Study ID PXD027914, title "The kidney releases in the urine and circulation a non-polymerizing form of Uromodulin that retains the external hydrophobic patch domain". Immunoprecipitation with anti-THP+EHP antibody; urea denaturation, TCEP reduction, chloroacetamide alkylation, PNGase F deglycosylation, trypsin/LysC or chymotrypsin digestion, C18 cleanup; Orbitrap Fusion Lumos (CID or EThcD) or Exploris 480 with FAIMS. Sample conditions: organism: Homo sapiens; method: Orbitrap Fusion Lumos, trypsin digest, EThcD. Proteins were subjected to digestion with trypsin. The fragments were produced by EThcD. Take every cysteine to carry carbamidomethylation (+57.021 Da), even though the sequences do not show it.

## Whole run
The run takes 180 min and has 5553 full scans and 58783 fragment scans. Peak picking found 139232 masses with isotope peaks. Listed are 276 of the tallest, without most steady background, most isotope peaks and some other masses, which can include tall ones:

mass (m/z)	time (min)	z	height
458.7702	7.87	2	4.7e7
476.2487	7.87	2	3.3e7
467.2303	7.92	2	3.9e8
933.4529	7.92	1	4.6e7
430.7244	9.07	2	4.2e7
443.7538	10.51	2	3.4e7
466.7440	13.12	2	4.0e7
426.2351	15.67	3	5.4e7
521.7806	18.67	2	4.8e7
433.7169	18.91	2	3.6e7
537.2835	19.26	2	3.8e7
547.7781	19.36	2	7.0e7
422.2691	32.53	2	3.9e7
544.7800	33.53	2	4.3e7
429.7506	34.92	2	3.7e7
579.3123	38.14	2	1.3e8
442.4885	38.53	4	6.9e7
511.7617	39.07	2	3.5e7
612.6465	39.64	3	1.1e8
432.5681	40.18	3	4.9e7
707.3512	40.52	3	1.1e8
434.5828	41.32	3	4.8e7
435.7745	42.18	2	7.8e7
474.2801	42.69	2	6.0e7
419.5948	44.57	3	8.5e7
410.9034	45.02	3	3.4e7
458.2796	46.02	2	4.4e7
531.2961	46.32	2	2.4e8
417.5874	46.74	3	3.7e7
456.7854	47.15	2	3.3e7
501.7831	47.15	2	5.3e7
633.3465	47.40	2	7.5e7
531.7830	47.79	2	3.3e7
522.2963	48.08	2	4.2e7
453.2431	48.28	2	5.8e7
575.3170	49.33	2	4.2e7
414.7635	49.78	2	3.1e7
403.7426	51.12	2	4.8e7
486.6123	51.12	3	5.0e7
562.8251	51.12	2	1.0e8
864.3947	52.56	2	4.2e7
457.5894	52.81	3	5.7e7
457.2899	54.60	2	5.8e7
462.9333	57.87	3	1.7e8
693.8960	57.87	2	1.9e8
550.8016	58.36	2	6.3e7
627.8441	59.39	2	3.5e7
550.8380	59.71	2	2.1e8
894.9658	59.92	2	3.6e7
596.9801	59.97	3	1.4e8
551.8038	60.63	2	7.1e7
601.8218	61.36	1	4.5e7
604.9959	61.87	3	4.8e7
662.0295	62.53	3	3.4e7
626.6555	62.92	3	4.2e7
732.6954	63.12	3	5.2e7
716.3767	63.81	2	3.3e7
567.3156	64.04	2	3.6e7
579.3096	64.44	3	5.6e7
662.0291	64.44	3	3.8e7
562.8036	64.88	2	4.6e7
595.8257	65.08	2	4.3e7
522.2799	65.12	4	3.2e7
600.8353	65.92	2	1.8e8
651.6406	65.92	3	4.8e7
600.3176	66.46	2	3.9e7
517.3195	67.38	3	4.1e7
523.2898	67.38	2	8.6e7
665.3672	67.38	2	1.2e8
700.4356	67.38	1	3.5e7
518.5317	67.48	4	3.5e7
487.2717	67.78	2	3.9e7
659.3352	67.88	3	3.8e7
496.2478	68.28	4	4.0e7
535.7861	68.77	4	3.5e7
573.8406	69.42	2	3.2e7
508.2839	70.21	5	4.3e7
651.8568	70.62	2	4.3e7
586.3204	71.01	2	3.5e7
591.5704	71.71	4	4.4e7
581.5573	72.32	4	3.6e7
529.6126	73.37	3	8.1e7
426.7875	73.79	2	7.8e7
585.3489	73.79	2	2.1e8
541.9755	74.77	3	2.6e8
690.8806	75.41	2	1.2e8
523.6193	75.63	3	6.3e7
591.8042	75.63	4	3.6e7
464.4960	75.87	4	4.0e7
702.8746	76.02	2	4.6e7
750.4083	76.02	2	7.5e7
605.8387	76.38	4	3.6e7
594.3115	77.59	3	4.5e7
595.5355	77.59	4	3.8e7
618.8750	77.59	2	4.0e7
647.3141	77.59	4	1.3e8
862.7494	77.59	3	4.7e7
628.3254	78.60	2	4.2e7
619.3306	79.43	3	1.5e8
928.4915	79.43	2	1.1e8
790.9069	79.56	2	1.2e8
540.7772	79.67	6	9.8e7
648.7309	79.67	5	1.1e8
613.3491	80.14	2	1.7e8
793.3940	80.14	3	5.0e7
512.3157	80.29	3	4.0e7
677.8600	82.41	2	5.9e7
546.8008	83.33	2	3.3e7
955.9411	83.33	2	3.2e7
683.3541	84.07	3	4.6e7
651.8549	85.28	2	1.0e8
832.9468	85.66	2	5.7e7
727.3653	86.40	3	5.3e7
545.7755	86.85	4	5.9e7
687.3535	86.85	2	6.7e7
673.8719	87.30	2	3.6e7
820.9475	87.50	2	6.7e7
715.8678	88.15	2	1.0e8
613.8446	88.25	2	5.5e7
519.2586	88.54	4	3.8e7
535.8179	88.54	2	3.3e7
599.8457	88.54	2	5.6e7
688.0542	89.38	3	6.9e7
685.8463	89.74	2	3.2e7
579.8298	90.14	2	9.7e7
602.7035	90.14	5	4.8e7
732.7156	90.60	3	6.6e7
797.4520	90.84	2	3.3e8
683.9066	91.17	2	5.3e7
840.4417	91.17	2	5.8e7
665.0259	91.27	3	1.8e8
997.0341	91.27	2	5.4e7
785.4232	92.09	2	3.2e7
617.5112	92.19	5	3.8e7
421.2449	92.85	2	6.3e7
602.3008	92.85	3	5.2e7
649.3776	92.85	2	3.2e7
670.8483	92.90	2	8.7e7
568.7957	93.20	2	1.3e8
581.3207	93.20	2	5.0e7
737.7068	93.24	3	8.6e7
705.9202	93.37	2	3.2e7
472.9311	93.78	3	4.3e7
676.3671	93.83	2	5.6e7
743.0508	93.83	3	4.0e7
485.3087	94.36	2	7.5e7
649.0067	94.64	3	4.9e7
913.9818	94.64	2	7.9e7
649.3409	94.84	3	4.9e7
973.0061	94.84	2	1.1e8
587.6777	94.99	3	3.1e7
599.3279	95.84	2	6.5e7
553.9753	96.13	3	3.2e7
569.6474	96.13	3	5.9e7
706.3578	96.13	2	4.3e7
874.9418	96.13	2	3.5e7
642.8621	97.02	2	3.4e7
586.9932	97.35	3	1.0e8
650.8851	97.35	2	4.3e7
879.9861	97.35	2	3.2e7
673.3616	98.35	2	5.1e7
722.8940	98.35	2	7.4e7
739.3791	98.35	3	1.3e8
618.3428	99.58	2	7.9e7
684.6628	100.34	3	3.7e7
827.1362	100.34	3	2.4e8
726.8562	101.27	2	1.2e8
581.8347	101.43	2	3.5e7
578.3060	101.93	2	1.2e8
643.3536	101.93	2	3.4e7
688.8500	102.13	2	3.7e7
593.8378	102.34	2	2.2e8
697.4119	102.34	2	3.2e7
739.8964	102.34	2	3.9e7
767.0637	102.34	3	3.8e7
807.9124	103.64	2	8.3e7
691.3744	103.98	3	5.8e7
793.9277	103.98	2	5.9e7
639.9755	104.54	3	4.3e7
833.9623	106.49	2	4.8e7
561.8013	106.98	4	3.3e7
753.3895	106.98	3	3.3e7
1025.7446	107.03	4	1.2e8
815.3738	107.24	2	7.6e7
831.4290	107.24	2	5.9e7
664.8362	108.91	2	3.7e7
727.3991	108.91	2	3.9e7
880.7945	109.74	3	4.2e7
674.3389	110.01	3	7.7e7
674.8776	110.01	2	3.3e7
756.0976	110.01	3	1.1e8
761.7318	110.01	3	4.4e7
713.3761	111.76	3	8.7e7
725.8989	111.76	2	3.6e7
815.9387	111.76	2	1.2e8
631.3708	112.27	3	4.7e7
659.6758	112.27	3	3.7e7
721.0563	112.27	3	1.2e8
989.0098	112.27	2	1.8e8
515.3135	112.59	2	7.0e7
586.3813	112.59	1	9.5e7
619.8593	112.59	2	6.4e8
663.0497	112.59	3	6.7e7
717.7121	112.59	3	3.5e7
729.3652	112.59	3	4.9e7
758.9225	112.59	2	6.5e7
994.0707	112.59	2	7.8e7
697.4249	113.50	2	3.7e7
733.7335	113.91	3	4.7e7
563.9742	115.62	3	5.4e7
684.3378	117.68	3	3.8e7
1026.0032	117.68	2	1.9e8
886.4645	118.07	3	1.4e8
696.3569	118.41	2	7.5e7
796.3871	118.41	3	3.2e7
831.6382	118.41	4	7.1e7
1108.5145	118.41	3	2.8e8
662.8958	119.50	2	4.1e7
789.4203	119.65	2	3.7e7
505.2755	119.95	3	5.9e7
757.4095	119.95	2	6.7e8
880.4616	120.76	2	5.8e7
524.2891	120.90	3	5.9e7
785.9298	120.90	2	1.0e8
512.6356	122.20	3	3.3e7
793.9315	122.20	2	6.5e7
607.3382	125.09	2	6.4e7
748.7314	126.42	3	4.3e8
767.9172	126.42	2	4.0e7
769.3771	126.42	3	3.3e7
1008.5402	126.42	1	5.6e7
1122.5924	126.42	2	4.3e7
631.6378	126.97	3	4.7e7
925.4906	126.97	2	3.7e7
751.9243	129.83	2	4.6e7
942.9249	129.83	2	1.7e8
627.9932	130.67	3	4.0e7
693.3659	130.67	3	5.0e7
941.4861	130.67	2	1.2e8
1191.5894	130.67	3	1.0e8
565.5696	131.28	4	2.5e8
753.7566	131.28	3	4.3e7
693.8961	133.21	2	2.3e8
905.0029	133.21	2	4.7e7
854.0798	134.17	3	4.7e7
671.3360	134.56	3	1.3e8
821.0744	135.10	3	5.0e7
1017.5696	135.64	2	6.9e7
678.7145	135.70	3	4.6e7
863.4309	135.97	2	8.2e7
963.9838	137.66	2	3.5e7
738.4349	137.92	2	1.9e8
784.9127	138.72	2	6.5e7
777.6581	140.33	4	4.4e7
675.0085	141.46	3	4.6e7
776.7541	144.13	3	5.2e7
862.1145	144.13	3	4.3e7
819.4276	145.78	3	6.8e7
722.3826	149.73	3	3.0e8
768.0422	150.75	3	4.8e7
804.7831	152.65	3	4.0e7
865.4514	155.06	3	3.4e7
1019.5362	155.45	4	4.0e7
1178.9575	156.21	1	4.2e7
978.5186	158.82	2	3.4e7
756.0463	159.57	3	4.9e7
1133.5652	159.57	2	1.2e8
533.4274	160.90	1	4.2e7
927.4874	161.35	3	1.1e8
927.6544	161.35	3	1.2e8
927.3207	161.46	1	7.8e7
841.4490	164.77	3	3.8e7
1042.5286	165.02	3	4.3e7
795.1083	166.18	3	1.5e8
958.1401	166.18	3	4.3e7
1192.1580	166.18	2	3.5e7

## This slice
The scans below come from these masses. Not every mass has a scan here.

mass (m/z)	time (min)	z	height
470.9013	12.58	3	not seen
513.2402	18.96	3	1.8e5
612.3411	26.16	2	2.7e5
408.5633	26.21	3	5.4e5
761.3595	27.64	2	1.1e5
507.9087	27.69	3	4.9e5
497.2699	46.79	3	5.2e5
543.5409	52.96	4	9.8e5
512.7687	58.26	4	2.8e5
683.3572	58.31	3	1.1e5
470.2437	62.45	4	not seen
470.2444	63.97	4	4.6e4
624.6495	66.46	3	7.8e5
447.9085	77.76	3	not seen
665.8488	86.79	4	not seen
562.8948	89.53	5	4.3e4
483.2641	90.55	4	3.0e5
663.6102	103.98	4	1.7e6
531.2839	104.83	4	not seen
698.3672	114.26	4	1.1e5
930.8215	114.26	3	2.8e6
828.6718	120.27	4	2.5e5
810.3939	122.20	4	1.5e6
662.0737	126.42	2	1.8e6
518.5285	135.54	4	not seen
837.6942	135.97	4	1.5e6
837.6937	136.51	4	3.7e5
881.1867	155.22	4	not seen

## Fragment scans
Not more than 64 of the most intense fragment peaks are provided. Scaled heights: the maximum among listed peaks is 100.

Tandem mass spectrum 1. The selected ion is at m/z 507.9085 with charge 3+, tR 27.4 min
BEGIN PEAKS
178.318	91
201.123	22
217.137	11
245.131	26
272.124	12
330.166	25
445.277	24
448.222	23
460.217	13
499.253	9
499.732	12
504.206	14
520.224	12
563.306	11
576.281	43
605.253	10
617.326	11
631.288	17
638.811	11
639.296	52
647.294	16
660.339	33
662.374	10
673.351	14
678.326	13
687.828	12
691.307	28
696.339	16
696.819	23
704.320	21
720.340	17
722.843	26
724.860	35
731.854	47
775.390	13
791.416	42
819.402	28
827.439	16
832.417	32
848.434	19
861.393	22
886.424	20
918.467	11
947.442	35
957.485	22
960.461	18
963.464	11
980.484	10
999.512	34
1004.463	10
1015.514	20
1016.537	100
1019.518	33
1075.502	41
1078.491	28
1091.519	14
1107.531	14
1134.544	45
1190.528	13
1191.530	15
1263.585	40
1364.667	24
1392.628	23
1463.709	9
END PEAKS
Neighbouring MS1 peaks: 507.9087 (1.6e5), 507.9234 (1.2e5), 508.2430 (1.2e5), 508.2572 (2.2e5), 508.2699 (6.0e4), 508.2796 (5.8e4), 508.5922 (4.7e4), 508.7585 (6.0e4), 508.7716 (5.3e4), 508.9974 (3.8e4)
Peak annotations: y4 (520.224), y6 (720.340), y7 (848.434), y8 (963.464), y10 (1091.519), y12 2+ (639.296), z4 (504.206), z5 (605.253), z6 (704.320), z7 (832.417), z8 (947.442), z9 (1004.463), z10 (1075.502), z11 (1190.528), z12 2+ (631.288), z13 2+ (687.828), b2 (245.131), c4 (448.222), c6 (576.281), c7 (691.307), c8 (819.402), c9 (918.467), c10 (1019.518), c11 (1134.544), c12 (1263.585), c13 (1392.628), c13 2+ (696.819), z11+H (1191.530), a2 (217.137), internal VT (201.123)
ID: MIADAGDKVTDEEK
Conf.: 99%

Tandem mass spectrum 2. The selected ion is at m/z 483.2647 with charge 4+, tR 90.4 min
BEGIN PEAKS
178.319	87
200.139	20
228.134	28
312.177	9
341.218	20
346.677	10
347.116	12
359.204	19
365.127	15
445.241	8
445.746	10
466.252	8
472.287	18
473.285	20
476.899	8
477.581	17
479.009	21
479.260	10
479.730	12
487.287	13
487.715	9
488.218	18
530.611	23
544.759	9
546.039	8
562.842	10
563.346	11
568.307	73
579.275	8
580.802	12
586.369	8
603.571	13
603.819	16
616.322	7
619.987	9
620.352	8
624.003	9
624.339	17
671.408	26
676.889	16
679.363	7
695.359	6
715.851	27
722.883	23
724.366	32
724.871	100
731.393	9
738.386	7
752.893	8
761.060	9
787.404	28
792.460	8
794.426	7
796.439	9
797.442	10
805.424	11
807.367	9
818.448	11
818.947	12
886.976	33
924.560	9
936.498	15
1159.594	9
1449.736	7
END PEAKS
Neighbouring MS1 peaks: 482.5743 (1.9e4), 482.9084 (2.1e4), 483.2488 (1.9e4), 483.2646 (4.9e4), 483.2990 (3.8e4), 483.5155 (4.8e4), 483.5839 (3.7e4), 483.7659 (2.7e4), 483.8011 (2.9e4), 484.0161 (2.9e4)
Peak annotations: y2 (312.177), y4 (466.252), y6 2+ (346.677), y14 3+ (530.611), y15 3+ (568.307), z5 (579.275), z7 (807.367), z13 2+ (722.883), z14 2+ (787.404), b2 (228.134), b3 (341.218), c4 (487.287), c6 (671.408), c8 (924.560), c10 2+ (562.842), c12 2+ (676.889), c15 2+ (818.448), c16 2+ (886.976), a2 (200.139), p-NH3 4+ (479.009), p-NH3 4+ isotope (479.260), c10 2+ isotope (563.346), c15 2+ isotope (818.947)
ID: NLLEALRPSIMPEPGHR
Conf.: 50%
Also possible: NLLEALRPSLMPEPGHR (50%)

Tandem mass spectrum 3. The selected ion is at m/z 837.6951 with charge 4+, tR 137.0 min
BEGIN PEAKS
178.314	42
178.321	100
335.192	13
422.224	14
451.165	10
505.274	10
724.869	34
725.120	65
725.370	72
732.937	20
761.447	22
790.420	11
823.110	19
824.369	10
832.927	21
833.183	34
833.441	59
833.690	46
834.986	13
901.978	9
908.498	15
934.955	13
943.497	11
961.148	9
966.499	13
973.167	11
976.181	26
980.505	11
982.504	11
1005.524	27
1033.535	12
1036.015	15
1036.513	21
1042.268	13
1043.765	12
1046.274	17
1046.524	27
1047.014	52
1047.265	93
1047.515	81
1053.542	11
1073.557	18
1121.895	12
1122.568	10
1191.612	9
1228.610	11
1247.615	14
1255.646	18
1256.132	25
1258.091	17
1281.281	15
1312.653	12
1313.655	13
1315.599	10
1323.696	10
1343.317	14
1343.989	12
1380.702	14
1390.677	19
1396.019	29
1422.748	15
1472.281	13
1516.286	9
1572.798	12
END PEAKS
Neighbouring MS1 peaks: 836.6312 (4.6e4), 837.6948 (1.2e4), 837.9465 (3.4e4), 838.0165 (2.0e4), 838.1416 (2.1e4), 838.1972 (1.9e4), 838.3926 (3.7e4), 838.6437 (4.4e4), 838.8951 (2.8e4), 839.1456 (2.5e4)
Peak annotations: y3 (335.192), y4 (422.224), y9 (980.505), z5 (505.274), z11 (1191.612), z23 2+ (1312.653), b21 3+ (823.110), b25 3+ (976.181), c12 2+ (732.937), c13 2+ (761.447), c14 2+ (834.986), c15 2+ (908.498), c24 2+ (1422.748), c25 2+ (1472.281), c28 3+ (1073.557), p-H2O 4+ (833.183), p-NH3 4+ (833.441), p-NH3 4+ isotope (833.690)
ID: LIDRPIRPLFPEGFM[Oxidation]NEVQVVCTVVSTSK
Conf.: 90%

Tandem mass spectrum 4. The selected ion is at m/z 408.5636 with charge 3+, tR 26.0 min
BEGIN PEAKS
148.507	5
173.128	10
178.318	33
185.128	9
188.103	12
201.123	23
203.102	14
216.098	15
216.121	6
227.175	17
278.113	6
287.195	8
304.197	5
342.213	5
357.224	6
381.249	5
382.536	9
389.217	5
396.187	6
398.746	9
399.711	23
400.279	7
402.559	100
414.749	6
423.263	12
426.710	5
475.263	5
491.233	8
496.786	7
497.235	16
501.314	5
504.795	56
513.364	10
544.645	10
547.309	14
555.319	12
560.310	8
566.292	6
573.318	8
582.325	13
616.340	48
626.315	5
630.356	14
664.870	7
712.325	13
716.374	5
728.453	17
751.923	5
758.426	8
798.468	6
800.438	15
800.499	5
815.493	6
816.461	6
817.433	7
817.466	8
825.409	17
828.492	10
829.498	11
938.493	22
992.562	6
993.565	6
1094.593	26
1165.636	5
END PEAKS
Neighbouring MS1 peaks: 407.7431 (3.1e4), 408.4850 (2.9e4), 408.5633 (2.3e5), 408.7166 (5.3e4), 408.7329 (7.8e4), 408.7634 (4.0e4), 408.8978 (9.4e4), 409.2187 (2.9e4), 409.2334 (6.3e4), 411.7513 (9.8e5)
Peak annotations: y7 2+ (423.263), y8 2+ (504.795), y9 2+ (555.319), z2 (287.195), z3 (400.279), z4 (513.364), z6 (728.453), z7 (829.498), z8 (992.562), z8 2+ (496.786), z9 2+ (547.309), b2 (216.098), c3 (396.187), c4 (497.235), c6 (712.325), c7 (825.409), c8 (938.493), c9 (1094.593), y7-NH3 (828.492), y7-NH3 2+ (414.749), z8+H (993.565), a2 (188.103), p-H2O 3+ (402.559), internal LL (227.175)
ID: NTYTNTLLRK
Conf.: 99%

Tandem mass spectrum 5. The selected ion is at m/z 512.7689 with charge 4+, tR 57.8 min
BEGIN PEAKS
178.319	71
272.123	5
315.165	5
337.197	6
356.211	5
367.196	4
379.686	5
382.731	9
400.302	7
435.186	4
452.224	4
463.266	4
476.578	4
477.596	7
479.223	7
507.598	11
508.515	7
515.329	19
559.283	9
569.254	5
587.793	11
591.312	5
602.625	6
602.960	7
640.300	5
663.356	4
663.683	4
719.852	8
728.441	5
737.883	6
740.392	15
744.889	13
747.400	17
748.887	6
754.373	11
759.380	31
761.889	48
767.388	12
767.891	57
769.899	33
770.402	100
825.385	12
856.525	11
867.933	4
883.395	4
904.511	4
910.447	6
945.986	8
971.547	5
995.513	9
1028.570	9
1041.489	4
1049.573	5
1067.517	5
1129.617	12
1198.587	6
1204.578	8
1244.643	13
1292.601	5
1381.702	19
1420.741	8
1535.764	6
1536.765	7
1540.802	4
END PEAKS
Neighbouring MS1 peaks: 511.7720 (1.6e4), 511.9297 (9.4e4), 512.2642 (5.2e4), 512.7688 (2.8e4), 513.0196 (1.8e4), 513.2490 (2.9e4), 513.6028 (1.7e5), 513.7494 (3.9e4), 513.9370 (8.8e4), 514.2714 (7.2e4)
Peak annotations: y9 2+ (559.283), y10 2+ (587.793), z5 2+ (315.165), z6 2+ (379.686), z14 2+ (825.385), z15 3+ (602.625), b6 2+ (356.211), c3 (400.302), c4 (515.329), c6 (728.441), c9 (1049.573), c12 (1420.741), c13 (1535.764), c15 2+ (867.933), c16 2+ (945.986), p-NH3 4+ (508.515), z15 3+ isotope (602.960), c13 isotope (1536.765)
ID: ILRDNVYGTLEEDAQRR
Conf.: 99%

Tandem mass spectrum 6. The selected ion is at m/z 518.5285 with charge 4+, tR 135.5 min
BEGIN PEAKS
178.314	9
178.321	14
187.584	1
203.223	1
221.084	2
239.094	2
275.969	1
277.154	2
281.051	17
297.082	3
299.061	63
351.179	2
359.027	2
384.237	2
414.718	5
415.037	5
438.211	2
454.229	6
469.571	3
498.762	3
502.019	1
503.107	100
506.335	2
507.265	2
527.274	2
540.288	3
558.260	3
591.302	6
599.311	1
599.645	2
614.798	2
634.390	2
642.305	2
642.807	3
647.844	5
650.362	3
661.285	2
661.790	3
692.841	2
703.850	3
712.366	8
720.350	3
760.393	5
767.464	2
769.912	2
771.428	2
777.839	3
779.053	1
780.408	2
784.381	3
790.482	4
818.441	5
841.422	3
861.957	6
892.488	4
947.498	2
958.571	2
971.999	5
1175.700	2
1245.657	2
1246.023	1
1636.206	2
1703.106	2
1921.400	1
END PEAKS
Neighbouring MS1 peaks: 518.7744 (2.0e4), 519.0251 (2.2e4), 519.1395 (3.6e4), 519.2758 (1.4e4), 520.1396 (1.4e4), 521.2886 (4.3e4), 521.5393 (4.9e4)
Peak annotations: none made
ID: no peptide assigned

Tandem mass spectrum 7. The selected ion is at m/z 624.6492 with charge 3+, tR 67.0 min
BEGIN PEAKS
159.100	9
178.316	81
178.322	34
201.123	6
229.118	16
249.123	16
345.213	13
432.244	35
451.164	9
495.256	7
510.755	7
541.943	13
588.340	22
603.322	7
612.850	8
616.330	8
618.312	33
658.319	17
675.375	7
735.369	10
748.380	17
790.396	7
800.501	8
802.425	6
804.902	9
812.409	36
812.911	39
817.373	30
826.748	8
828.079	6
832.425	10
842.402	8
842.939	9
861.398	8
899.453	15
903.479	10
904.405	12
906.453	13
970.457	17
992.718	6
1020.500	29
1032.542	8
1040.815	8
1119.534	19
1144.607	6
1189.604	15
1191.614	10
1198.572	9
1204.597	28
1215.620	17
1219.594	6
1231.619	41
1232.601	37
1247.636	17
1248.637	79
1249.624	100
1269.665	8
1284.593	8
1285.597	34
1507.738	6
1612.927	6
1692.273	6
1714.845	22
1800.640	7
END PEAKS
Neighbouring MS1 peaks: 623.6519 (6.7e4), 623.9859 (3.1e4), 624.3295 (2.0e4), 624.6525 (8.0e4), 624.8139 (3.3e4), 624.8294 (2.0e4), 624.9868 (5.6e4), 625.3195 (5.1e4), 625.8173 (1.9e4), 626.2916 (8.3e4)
Peak annotations: y10 (1144.607), y11 2+ (616.330), y13 2+ (748.380), y14 2+ (812.409), y14 3+ (541.943), z1 (159.100), z5 (588.340), z6 (675.375), z7 (790.396), z8 (903.479), z11 (1215.620), b2 (249.123), c4 (495.256), c5 (658.319), c7 (842.402), c8 (970.457), c10 (1198.572), c11 (1285.597), c15 (1714.845), z9+H (1032.542), c11-H (1284.593), y14 2+ isotope (812.911)
ID: TFQTYSPQIDSMAVKR
Conf.: 99%
Likely also present: DISMQELSPTK, 2+, precursor 624.81. Ions: b2 (229.118), y3 (345.213), y4 (432.244), y7 (802.425), b7 (817.373), b8 (904.405), y9 (1020.500)

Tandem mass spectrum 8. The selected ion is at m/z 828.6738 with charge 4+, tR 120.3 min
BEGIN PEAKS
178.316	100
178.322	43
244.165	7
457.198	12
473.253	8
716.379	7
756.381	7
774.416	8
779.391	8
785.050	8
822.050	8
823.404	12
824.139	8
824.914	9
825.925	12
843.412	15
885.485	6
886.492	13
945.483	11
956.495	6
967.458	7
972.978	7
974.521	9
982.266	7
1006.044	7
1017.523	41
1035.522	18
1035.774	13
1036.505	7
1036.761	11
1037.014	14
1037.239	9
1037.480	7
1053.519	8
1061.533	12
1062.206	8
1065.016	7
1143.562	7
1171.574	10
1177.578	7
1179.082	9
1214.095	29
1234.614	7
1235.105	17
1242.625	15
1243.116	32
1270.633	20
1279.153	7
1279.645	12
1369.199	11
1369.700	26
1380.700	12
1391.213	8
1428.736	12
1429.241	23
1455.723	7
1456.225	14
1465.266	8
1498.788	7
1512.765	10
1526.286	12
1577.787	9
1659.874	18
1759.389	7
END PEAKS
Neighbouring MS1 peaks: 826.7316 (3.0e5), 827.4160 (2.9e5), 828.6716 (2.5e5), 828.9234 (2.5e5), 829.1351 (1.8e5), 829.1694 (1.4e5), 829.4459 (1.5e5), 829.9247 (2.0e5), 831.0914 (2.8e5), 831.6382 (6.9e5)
Peak annotations: y28 2+ (1465.266), z8 (886.492), z15 2+ (825.925), z19 2+ (1017.523), z22 2+ (1179.082), z24 2+ (1279.153), z27 2+ (1428.736), b16 2+ (823.404), c4 (457.198), c7 (756.381), c8 (843.412), c9 (956.495), c18 2+ (945.483), c20 2+ (1053.519), c23 2+ (1214.095), c24 2+ (1270.633), c27 2+ (1391.213), c28 2+ (1455.723), c30 2+ (1577.787), y8-NH3 (885.485), y15-H2O 2+ (824.914), z7+H (774.416), b20-NH3 2+ (1036.505), b20-NH3 2+ isotope (1037.014), z24 2+ isotope (1279.645), z27 2+ isotope (1429.241), c28 2+ isotope (1456.225)
ID: NMHGSVLSLGEHAAIQLNDTHPSIAVAELMR
Conf.: 90%

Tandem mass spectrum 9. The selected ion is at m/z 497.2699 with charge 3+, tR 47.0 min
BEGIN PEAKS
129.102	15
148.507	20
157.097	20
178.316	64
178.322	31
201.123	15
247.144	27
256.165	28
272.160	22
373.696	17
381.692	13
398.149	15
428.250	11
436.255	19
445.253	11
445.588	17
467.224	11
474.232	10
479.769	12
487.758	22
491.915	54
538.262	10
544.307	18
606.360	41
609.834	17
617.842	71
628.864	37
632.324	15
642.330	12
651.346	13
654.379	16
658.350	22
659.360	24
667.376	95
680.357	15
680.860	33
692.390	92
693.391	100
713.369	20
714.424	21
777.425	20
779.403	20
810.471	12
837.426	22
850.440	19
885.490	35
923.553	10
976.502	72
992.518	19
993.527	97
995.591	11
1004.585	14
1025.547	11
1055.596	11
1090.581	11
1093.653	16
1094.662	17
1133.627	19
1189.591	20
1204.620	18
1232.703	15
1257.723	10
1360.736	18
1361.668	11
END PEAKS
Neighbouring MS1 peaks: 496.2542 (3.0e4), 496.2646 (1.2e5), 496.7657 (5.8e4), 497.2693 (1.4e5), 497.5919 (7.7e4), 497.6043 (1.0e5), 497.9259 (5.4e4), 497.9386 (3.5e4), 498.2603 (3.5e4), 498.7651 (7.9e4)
Peak annotations: z6 (654.379), z8 (810.471), z9 (923.553), z11 (1093.653), z12 2+ (628.864), b9 (976.502), c3 (398.149), c8 (837.426), c9 (993.527), c10 (1090.581), c11 (1204.620), c13 2+ (680.860), y1-H2O (129.102), z10+H (995.591), z11+H (1094.662), z12+H (1257.723), c7-H (779.403), c9-H (992.518)
ID: CGYVAIVGRPNVGK
Conf.: 99%

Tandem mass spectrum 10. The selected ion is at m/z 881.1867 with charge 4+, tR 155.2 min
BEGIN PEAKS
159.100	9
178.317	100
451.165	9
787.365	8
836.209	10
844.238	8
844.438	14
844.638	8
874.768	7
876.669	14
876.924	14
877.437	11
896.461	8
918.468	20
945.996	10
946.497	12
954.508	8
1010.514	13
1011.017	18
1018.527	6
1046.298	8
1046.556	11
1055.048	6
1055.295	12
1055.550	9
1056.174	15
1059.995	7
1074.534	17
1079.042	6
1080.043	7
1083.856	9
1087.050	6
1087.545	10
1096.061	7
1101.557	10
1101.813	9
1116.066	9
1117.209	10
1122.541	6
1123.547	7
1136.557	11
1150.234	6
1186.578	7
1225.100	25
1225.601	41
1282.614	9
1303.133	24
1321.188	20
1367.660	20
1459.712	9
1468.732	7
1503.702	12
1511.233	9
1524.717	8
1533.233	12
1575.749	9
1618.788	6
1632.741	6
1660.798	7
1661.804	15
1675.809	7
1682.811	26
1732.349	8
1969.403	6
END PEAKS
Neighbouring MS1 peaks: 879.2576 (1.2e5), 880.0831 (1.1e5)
Peak annotations: y17 2+ (1018.527), y18 2+ (1087.050), y28 3+ (1122.541), z1 (159.100), z9 (1074.534), z15 2+ (896.461), z16 2+ (945.996), z17 2+ (1010.514), z18 2+ (1079.042), z22 2+ (1303.133), z25 2+ (1524.717), z28 3+ (1117.209), z29 3+ (1150.234), c8 (918.468), c13 (1503.702), c14 (1632.741), c21 2+ (1225.100), c22 2+ (1282.614), c24 2+ (1367.660), c26 2+ (1511.233), c29 2+ (1682.811), y7-H2O (844.438), p-H2O 4+ (876.669), p-NH3 4+ (876.924), z16 2+ isotope (946.497), z17 2+ isotope (1011.017), y18 2+ isotope (1087.545), c21 2+ isotope (1225.601)
ID: GVTVTWQEYPMGHEVLPQEIHDIGTWLTER
Conf.: 90%

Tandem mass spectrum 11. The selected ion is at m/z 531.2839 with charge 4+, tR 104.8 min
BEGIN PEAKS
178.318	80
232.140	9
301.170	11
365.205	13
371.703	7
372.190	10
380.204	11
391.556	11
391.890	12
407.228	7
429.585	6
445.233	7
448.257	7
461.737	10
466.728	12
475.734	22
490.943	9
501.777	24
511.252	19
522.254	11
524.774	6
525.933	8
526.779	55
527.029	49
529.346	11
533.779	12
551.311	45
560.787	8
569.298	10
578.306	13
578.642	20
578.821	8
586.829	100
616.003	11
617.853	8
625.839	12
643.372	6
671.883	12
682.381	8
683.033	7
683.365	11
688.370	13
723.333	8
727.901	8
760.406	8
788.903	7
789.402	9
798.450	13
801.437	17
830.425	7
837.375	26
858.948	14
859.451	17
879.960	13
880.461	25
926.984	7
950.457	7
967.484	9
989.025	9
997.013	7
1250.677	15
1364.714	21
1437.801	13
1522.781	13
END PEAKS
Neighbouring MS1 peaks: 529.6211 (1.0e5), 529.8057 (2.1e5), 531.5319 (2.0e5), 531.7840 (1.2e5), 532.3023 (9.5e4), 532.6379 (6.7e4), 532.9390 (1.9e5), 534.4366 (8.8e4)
Peak annotations: y8 2+ (445.233), y9 2+ (501.777), y10 2+ (551.311), y11 2+ (586.829), y11 3+ (391.556), y12 2+ (643.372), y13 2+ (671.883), y13 3+ (448.257), y15 3+ (490.943), y17 3+ (578.306), y18 3+ (616.003), z3 (365.205), z5 2+ (301.170), z7 2+ (380.204), z11 2+ (578.821), z15 2+ (727.901), z16 2+ (801.437), z17 2+ (858.948), z19 2+ (989.025), b6 (723.333), b8 (837.375), b9 (950.457), c3 (407.228), c4 (522.254), c9 (967.484), c12 (1250.677), c13 (1364.714), c15 (1522.781), c16 2+ (830.425), c17 2+ (879.960), c19 2+ (997.013), z7+H (760.406), b3-H2O (372.190), p-H2O 4+ (526.779), p-NH3 4+ (527.029), y11 3+ isotope (391.890), y17 3+ isotope (578.642), z17 2+ isotope (859.451), c17 2+ isotope (880.461)
ID: EFIDFAGGIAVLNTGHVHPK
Conf.: 99%

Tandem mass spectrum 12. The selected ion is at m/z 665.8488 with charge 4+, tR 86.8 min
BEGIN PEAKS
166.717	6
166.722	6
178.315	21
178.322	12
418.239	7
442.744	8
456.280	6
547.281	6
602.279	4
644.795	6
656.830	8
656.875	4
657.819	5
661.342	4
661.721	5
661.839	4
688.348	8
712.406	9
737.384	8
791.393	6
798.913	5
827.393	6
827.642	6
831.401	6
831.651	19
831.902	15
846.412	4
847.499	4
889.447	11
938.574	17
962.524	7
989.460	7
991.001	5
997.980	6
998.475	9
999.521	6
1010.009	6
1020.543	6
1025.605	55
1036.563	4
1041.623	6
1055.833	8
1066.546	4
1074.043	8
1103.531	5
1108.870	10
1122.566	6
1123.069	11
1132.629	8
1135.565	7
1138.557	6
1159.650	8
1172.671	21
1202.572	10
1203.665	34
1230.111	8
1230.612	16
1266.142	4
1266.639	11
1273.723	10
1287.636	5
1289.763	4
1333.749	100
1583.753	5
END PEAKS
Peak annotations: y9 2+ (442.744), y24 2+ (1266.639), z21 2+ (1122.566), z23 2+ (1230.111), b22 3+ (791.393), c4 (418.239), c5 (547.281), c10 (1066.546), c19 2+ (1010.009), c20 2+ (1074.043), c21 2+ (1138.557), c23 2+ (1230.612), c24 2+ (1266.142), p-H2O 4+ (661.342), z21 2+ isotope (1123.069)
ID: KGNTEIATAYLNHLYSPAGQEIAAK
Conf.: 90%

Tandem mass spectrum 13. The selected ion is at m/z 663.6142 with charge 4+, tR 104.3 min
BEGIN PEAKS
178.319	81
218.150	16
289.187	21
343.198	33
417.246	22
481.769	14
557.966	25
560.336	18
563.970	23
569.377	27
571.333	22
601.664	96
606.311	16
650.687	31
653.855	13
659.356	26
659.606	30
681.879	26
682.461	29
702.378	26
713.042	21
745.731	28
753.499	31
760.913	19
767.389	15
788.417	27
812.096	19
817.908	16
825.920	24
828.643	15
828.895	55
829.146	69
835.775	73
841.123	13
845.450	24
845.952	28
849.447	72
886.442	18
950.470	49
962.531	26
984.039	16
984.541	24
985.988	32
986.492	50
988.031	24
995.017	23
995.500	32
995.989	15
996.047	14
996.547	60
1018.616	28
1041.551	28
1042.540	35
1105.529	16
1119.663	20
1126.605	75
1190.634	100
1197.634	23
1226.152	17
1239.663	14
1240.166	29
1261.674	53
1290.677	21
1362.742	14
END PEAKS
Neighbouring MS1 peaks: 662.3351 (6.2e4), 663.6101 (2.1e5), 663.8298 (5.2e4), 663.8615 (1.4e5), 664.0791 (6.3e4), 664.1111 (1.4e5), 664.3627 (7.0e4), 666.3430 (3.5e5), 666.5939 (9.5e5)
Peak annotations: y2 (218.150), y3 (289.187), y4 (417.246), y7 (702.378), y8 (849.447), y9 (962.531), y9 2+ (481.769), y13 2+ (653.855), y17 2+ (825.920), z6 (571.333), z13 (1290.677), z16 2+ (767.389), z17 2+ (817.908), z18 2+ (886.442), z19 2+ (950.470), z20 2+ (985.988), z21 2+ (1042.540), z25 3+ (841.123), b17 2+ (845.450), b17 3+ (563.970), b18 3+ (601.664), b19 3+ (650.687), b22 3+ (745.731), b23 3+ (788.417), b24 3+ (812.096), b25 3+ (835.775), c5 (569.377), c6 (682.461), c7 (753.499), c9 (1018.616), c10 (1119.663), c10 2+ (560.336), c13 (1362.742), c13 2+ (681.879), c15 2+ (760.913), c19 2+ (984.039), c20 2+ (1041.551), c22 2+ (1126.605), c23 2+ (1190.634), c24 2+ (1226.152), c25 2+ (1261.674), p-NH3 4+ (659.356), p-NH3 4+ isotope (659.606), b17 2+ isotope (845.952), c19 2+ isotope (984.541), z20 2+ isotope (986.492)
ID: NKIPVIAQHTGADSASVIFDAVQAAK
Conf.: 90%

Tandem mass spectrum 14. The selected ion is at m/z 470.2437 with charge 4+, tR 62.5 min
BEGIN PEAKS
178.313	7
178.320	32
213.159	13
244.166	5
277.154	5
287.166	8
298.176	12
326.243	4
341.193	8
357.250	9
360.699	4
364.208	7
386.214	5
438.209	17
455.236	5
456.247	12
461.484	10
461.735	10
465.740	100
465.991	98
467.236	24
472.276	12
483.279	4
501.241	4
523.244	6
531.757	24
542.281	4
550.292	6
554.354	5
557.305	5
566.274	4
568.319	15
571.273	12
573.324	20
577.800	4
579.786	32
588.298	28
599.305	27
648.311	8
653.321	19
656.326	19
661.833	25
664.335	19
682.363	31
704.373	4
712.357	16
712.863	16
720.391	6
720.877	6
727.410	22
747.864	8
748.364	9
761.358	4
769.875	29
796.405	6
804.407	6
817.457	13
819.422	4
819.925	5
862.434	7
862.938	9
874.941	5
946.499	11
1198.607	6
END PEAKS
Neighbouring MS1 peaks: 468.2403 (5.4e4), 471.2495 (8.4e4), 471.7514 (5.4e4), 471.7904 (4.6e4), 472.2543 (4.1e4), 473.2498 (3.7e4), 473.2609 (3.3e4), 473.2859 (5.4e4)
Peak annotations: y2 (244.166), y3 (357.250), y4 (472.276), y5 (573.324), y5 2+ (287.166), y6 (720.391), y6 2+ (360.699), y9 2+ (550.292), y11 2+ (664.335), y12 2+ (720.877), z5 (557.305), z6 (704.373), z7 (817.457), z8 (946.499), z9 2+ (542.281), z10 2+ (599.305), z11 2+ (656.326), z12 2+ (712.863), z14 2+ (819.422), z15 2+ (862.938), b4 (438.209), b9 2+ (523.244), b10 2+ (579.786), b11 2+ (653.321), b13 2+ (761.358), c3 (341.193), c4 (455.236), c5 (568.319), c6 (682.363), c7 (796.405), c8 2+ (467.236), c9 2+ (531.757), c10 2+ (588.298), c11 2+ (661.833), c12 2+ (712.357), c13 2+ (769.875), c15 2+ (874.941), y15-NH3 2+ (862.434), z10+H (1198.607), b6-NH3 (648.311), b10-NH3 2+ (571.273), p-H2O 4+ (465.740), p-NH3 4+ (465.991), z14 2+ isotope (819.925)
ID: HSVNINNHELFTDLPK
Conf.: 99%

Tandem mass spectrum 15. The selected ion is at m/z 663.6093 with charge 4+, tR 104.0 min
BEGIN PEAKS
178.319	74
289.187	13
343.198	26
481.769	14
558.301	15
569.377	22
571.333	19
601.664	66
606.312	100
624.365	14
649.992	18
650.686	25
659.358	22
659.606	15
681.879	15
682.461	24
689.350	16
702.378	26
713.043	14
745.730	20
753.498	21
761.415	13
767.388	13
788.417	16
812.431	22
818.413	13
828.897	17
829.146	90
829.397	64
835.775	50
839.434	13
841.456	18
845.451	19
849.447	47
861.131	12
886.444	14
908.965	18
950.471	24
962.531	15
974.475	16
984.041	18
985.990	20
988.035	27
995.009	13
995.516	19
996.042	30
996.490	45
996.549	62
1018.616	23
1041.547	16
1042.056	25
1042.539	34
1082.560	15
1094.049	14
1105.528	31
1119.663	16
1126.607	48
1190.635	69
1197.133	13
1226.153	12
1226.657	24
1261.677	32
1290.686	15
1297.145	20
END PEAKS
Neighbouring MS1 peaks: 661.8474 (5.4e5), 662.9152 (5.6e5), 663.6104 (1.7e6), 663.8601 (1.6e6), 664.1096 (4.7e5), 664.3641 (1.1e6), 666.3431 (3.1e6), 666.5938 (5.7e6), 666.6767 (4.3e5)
Same precursor as scan 13 and at about the same time. Recurring here: scan 13's y9 2+, z6, z13, z16 2+, z18 2+, z19 2+, z20 2+ and z21 2+.
Peak annotations: y3 (289.187), y7 (702.378), y8 (849.447), y9 (962.531), y9 2+ (481.769), z6 (571.333), z13 (1290.686), z16 2+ (767.388), z18 2+ (886.444), z19 2+ (950.471), z20 2+ (985.990), z21 2+ (1042.539), z24 2+ (1197.133), b17 2+ (845.451), b18 3+ (601.664), b19 3+ (650.686), b22 3+ (745.730), b23 3+ (788.417), b25 3+ (835.775), c5 (569.377), c6 (682.461), c7 (753.498), c9 (1018.616), c10 (1119.663), c12 2+ (624.365), c13 2+ (681.879), c19 2+ (984.041), c20 2+ (1041.547), c22 2+ (1126.607), c23 2+ (1190.635), c24 2+ (1226.153), c25 2+ (1261.677), c25 3+ (841.456), p-NH3 4+ (659.358), p-NH3 4+ isotope (659.606), c20 2+ isotope (1042.056), c24 2+ isotope (1226.657)
ID: NKIPVIAQHTGADSASVIFDAVQAAK
Conf.: 99%

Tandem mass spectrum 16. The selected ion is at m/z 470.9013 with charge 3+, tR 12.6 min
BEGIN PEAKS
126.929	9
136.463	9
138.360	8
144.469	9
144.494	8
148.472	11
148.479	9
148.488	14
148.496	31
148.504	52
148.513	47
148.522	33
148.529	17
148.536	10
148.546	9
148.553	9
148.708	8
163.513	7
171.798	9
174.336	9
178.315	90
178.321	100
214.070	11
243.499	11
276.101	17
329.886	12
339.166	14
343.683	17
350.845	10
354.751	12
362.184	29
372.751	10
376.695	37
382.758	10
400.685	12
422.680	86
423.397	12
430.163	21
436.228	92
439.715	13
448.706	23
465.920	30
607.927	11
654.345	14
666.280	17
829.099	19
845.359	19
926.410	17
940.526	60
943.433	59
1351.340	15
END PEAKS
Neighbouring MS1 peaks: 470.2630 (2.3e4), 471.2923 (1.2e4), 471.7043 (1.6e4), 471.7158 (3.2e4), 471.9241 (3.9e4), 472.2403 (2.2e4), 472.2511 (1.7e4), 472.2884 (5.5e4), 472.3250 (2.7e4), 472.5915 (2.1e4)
Peak annotations: none made
ID: no peptide assigned

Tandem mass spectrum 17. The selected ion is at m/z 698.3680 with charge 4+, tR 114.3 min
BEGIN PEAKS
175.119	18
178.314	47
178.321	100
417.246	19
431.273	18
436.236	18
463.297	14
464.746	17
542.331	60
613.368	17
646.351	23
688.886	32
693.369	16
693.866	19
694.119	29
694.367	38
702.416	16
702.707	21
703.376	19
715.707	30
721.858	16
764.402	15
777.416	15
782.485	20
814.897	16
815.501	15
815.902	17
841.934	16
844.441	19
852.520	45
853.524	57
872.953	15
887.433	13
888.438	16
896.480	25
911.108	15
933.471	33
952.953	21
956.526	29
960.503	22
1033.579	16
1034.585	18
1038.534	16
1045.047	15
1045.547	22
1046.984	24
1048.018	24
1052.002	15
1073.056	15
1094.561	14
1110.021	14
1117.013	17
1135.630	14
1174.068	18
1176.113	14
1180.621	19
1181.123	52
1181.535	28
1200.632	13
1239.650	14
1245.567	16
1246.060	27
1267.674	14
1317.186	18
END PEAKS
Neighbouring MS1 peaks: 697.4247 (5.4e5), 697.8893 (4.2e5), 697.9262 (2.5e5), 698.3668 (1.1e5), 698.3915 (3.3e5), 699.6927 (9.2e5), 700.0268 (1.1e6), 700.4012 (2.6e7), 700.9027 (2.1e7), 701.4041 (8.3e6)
Peak annotations: y1 (175.119), y6 (646.351), y7 (703.376), y9 2+ (436.236), y10 2+ (464.746), z13 (1239.650), z21 2+ (1045.047), z23 2+ (1176.113), b17 2+ (960.503), b20 2+ (1073.056), c8 (956.526), c11 (1267.674), c22 2+ (1180.621), c25 2+ (1317.186), p-H2O 4+ (693.866), p-H2O 4+ isotope (694.119), p-H2O 4+ 2nd isotope (694.367), z21 2+ isotope (1045.547)
ID: FIYYVGPVDPVREEVVGPAGPTTATR
Conf.: 90%

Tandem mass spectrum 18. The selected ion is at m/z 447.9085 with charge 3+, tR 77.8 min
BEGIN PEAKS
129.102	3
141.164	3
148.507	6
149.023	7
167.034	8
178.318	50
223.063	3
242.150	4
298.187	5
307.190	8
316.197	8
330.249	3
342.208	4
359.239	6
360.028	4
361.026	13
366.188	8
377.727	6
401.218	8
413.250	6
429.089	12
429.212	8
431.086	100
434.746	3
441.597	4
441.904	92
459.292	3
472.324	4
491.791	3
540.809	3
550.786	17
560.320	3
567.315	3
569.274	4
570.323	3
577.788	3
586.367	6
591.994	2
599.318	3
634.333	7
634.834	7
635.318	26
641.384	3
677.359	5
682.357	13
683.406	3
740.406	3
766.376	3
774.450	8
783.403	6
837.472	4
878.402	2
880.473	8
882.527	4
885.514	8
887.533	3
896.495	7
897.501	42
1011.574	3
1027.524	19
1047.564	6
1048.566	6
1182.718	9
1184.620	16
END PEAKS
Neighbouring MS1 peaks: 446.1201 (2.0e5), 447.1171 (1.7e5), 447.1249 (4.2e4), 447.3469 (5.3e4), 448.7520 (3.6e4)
Peak annotations: y9 2+ (550.786), z4 (569.274), z5 (682.357), z6 (783.403), z8 (1027.524), z10 2+ (599.318), b2 (242.150), c3 (316.197), c5 (560.320), c7 (774.450), c8 (887.533), c9 (1047.564), c10 (1184.620), b4-NH3 (429.212), p-H2O 3+ (441.904), c9 isotope (1048.566)
ID: QLGFPTLLCHR
Conf.: 99%
Likely also present: KALEQIANLIAR, 3+, precursor 447.27. Ions: y3 (359.239), y4 (472.324), b5 (570.323), y5 (586.367), b6 (683.406)

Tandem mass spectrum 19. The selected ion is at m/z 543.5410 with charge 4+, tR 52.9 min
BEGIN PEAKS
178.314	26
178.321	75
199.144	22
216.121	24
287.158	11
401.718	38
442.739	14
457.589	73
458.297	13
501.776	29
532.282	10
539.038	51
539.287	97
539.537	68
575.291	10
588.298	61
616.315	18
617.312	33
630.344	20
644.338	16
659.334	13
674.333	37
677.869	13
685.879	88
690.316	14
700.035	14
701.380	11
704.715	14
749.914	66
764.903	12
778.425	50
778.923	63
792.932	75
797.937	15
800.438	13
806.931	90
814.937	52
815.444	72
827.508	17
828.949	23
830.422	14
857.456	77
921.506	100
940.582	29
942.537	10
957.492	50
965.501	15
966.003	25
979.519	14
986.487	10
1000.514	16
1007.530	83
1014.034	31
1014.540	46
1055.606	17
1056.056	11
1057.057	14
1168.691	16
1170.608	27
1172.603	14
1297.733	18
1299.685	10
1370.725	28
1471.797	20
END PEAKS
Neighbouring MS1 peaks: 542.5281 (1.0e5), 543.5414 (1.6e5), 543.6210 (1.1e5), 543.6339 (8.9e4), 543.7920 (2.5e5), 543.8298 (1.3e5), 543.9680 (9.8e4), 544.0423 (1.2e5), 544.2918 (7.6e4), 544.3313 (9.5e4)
Peak annotations: y5 (532.282), y19 2+ (965.501), z2 (216.121), z6 (617.312), z7 (674.333), z8 2+ (401.718), z10 2+ (501.776), z16 2+ (792.932), z19 2+ (957.492), z20 2+ (1014.034), c5 (588.298), c9 (986.487), c11 (1170.608), c13 (1370.725), c14 2+ (749.914), c15 2+ (778.425), c16 2+ (828.949), c17 2+ (857.456), c18 2+ (921.506), c20 2+ (1007.530), y8-H2O (800.438), p-H2O 4+ (539.038), p-NH3 4+ (539.287), p-NH3 4+ isotope (539.537), c15 2+ isotope (778.923), y19 2+ isotope (966.003), z20 2+ isotope (1014.540)
ID: QLAEENGINLASIKGTGKDGR
Conf.: 99%

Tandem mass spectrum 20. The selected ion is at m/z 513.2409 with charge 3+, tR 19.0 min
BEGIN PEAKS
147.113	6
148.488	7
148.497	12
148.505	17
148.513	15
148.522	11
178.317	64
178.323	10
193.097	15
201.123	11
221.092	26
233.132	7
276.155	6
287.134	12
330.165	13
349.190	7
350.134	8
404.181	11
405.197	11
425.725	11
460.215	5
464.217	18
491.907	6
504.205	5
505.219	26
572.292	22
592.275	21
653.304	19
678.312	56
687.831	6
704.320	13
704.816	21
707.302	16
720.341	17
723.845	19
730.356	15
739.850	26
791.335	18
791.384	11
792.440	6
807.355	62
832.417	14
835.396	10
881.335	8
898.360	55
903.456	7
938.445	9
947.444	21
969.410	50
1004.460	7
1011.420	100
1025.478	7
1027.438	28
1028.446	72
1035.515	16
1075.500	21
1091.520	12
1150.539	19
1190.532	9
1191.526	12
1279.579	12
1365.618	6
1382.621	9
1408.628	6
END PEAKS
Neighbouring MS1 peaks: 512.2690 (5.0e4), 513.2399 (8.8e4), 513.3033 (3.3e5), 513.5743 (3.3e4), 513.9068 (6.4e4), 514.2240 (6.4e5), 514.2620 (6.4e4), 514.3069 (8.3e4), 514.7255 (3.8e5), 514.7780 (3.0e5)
Against scan 1, this peptide measures about 16.00 Da heavier. Shared peaks include scan 1's z4, z6, z7, z8, z9, z10, z11 and z13 2+. Moved by the same mass: that scan's c4 to 464.217, c6 to 592.275, c7 to 707.302, c8 to 835.396, c10 to 1035.515.
Peak annotations: y1 (147.113), y2 (276.155), y3 (405.197), y6 (720.341), y10 (1091.520), z4 (504.205), z6 (704.320), z7 (832.417), z8 (947.444), z9 (1004.460), z10 (1075.500), z11 (1190.532), z13 2+ (687.831), c3 (349.190), c4 (464.217), c6 (592.275), c7 (707.302), c8 (835.396), c10 (1035.515), c11 (1150.539), c12 (1279.579), c13 (1408.628), c13 2+ (704.816), a2 (233.132), p-CH4SO 3+ (491.907), z11 isotope (1191.526)
ID: M[Oxidation]IADAGDKVTDEEK
Conf.: 99%
Likely also present: GYECIEEK, 2+, precursor 514.22. Ions: b2 (221.092), b3 (350.134), y5 (678.312), y6 (807.355), b7 (881.335)

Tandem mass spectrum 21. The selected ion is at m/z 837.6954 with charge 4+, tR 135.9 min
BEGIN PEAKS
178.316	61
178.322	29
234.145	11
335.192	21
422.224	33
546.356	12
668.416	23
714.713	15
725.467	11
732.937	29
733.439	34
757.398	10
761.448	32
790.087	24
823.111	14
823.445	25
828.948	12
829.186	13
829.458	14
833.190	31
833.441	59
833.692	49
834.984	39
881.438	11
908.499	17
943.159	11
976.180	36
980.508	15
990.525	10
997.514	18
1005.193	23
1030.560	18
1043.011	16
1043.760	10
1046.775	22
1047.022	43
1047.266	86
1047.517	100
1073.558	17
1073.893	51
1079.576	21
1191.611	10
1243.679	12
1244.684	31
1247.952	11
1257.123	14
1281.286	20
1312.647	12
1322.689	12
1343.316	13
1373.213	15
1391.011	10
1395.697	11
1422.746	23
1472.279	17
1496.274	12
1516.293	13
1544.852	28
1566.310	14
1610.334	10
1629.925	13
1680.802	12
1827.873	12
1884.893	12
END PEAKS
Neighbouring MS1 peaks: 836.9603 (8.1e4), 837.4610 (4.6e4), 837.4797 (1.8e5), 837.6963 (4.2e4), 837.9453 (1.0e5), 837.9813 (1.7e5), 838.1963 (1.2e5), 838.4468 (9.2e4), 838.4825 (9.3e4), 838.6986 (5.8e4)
The same precursor as scan 3. Recurring here: that scan's c24 2+, c25 2+, c28 3+, y3, y4, y9, z11 and z23 2+.
Peak annotations: y2 (234.145), y3 (335.192), y4 (422.224), y8 (881.438), y9 (980.508), y10 (1079.576), z11 (1191.611), z15 (1680.802), z16 (1827.873), z17 (1884.893), z23 2+ (1312.647), z26 3+ (997.514), b20 3+ (790.087), b21 3+ (823.111), b24 3+ (943.159), b25 3+ (976.180), b26 3+ (1005.193), c6 (725.467), c9 2+ (546.356), c11 2+ (668.416), c12 2+ (732.937), c13 2+ (761.448), c14 2+ (834.984), c15 2+ (908.499), c22 2+ (1322.689), c23 2+ (1373.213), c24 2+ (1422.746), c25 2+ (1472.279), c27 2+ (1566.310), c28 3+ (1073.558), p-H2O 4+ (833.190), p-NH3 4+ (833.441), c12 2+ isotope (733.439), b21 3+ isotope (823.445), p-NH3 4+ isotope (833.692), c28 3+ isotope (1073.893)
ID: LIDRPIRPLFPEGFM[Oxidation]NEVQVVCTVVSTSK
Conf.: 99%

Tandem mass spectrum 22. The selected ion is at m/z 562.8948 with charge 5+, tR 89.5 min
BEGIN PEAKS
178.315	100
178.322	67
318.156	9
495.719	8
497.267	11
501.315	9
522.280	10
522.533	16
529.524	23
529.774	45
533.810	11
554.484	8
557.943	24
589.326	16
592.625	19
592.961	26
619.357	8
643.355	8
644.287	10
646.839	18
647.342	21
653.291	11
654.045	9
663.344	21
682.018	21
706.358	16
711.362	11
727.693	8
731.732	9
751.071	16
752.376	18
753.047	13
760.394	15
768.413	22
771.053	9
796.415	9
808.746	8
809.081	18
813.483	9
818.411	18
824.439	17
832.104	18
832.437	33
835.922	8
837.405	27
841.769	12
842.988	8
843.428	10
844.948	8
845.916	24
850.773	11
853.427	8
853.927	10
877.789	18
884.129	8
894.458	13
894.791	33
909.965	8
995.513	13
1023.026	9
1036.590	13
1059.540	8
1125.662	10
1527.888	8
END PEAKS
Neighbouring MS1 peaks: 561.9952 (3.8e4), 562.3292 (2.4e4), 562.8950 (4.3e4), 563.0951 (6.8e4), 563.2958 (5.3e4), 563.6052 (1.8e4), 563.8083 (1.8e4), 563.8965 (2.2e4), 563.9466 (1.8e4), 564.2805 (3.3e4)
Peak annotations: z5 (501.315), z8 (824.439), z10 (1036.590), z14 2+ (760.394), z16 2+ (853.427), z17 2+ (909.965), z19 3+ (682.018), z23 3+ (832.104), z24 3+ (877.789), c2 (318.156), c6 (768.413), c8 2+ (497.267), c10 2+ (589.326), c11 2+ (646.839), c15 3+ (592.625), c17 3+ (663.344), c18 3+ (706.358), c20 3+ (771.053), c21 3+ (808.746), c22 3+ (841.769), c24 3+ (894.458), c15 3+ isotope (592.961), c11 2+ isotope (647.342), c21 3+ isotope (809.081), z23 3+ isotope (832.437), z16 2+ isotope (853.927), c24 3+ isotope (894.791)
ID: YHLIHSQPLADSMQHLVEHGLVASK
Conf.: 99%

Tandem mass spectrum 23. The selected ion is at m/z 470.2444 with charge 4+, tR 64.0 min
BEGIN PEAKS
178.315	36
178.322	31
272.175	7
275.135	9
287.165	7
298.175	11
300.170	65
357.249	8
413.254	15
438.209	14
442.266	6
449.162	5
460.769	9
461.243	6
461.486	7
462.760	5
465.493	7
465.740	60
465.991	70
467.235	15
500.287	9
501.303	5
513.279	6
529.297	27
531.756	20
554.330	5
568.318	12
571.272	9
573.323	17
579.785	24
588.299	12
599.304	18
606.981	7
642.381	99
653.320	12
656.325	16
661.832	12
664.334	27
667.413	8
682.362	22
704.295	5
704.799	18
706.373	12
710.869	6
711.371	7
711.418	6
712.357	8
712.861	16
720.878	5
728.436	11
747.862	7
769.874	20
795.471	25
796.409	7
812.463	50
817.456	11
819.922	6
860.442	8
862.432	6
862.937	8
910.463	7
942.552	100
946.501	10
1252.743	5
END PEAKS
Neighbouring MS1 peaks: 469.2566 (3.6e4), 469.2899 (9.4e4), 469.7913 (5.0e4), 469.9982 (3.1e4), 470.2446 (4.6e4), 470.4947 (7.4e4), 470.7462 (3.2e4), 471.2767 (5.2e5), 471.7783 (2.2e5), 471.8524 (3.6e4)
The same precursor as scan 14, but 2 min later. The peaks in common include scan 14's y11 2+, y12 2+, z7, z8, z10 2+, z11 2+, z12 2+ and z15 2+.
Peak annotations: y3 (357.249), y5 (573.323), y5 2+ (287.165), y11 2+ (664.334), y12 2+ (720.878), z7 (817.456), z8 (946.501), z10 2+ (599.304), z11 2+ (656.325), z12 2+ (712.861), z15 2+ (862.937), b4 (438.209), b10 2+ (579.785), b11 2+ (653.320), c5 (568.318), c6 (682.362), c7 (796.409), c8 2+ (467.235), c9 2+ (531.756), c10 2+ (588.299), c11 2+ (661.832), c12 2+ (712.357), c13 2+ (769.874), y15-NH3 2+ (862.432), b10-NH3 2+ (571.272), p-H2O 4+ (465.740), p-H2O 4+ isotope (465.991)
ID: HSVNINNHELFTDLPK
Conf.: 99%

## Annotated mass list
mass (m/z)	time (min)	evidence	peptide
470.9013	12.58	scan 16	not assigned
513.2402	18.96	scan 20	M[Oxidation]IADAGDKVTDEEK
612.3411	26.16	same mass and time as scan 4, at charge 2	NTYTNTLLRK
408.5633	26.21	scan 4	NTYTNTLLRK
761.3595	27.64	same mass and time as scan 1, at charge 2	MIADAGDKVTDEEK
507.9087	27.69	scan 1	MIADAGDKVTDEEK
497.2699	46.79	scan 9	CGYVAIVGRPNVGK
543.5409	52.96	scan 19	QLAEENGINLASIKGTGKDGR
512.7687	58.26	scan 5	ILRDNVYGTLEEDAQRR
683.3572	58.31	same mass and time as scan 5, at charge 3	ILRDNVYGTLEEDAQRR
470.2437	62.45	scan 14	HSVNINNHELFTDLPK
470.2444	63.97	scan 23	HSVNINNHELFTDLPK
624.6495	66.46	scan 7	TFQTYSPQIDSMAVKR
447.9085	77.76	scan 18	QLGFPTLLCHR
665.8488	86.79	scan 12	KGNTEIATAYLNHLYSPAGQEIAAK
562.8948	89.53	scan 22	YHLIHSQPLADSMQHLVEHGLVASK
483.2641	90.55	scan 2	NLLEALRPSIMPEPGHR (I or L uncertain)
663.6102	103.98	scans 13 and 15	NKIPVIAQHTGADSASVIFDAVQAAK
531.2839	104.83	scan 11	EFIDFAGGIAVLNTGHVHPK
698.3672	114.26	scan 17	FIYYVGPVDPVREEVVGPAGPTTATR
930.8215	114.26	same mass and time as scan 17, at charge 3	FIYYVGPVDPVREEVVGPAGPTTATR
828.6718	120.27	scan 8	NMHGSVLSLGEHAAIQLNDTHPSIAVAELMR
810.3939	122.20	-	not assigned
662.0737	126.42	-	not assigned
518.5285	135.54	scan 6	not assigned
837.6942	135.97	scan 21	LIDRPIRPLFPEGFM[Oxidation]NEVQVVCTVVSTSK
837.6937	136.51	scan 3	LIDRPIRPLFPEGFM[Oxidation]NEVQVVCTVVSTSK
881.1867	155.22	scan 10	GVTVTWQEYPMGHEVLPQEIHDIGTWLTER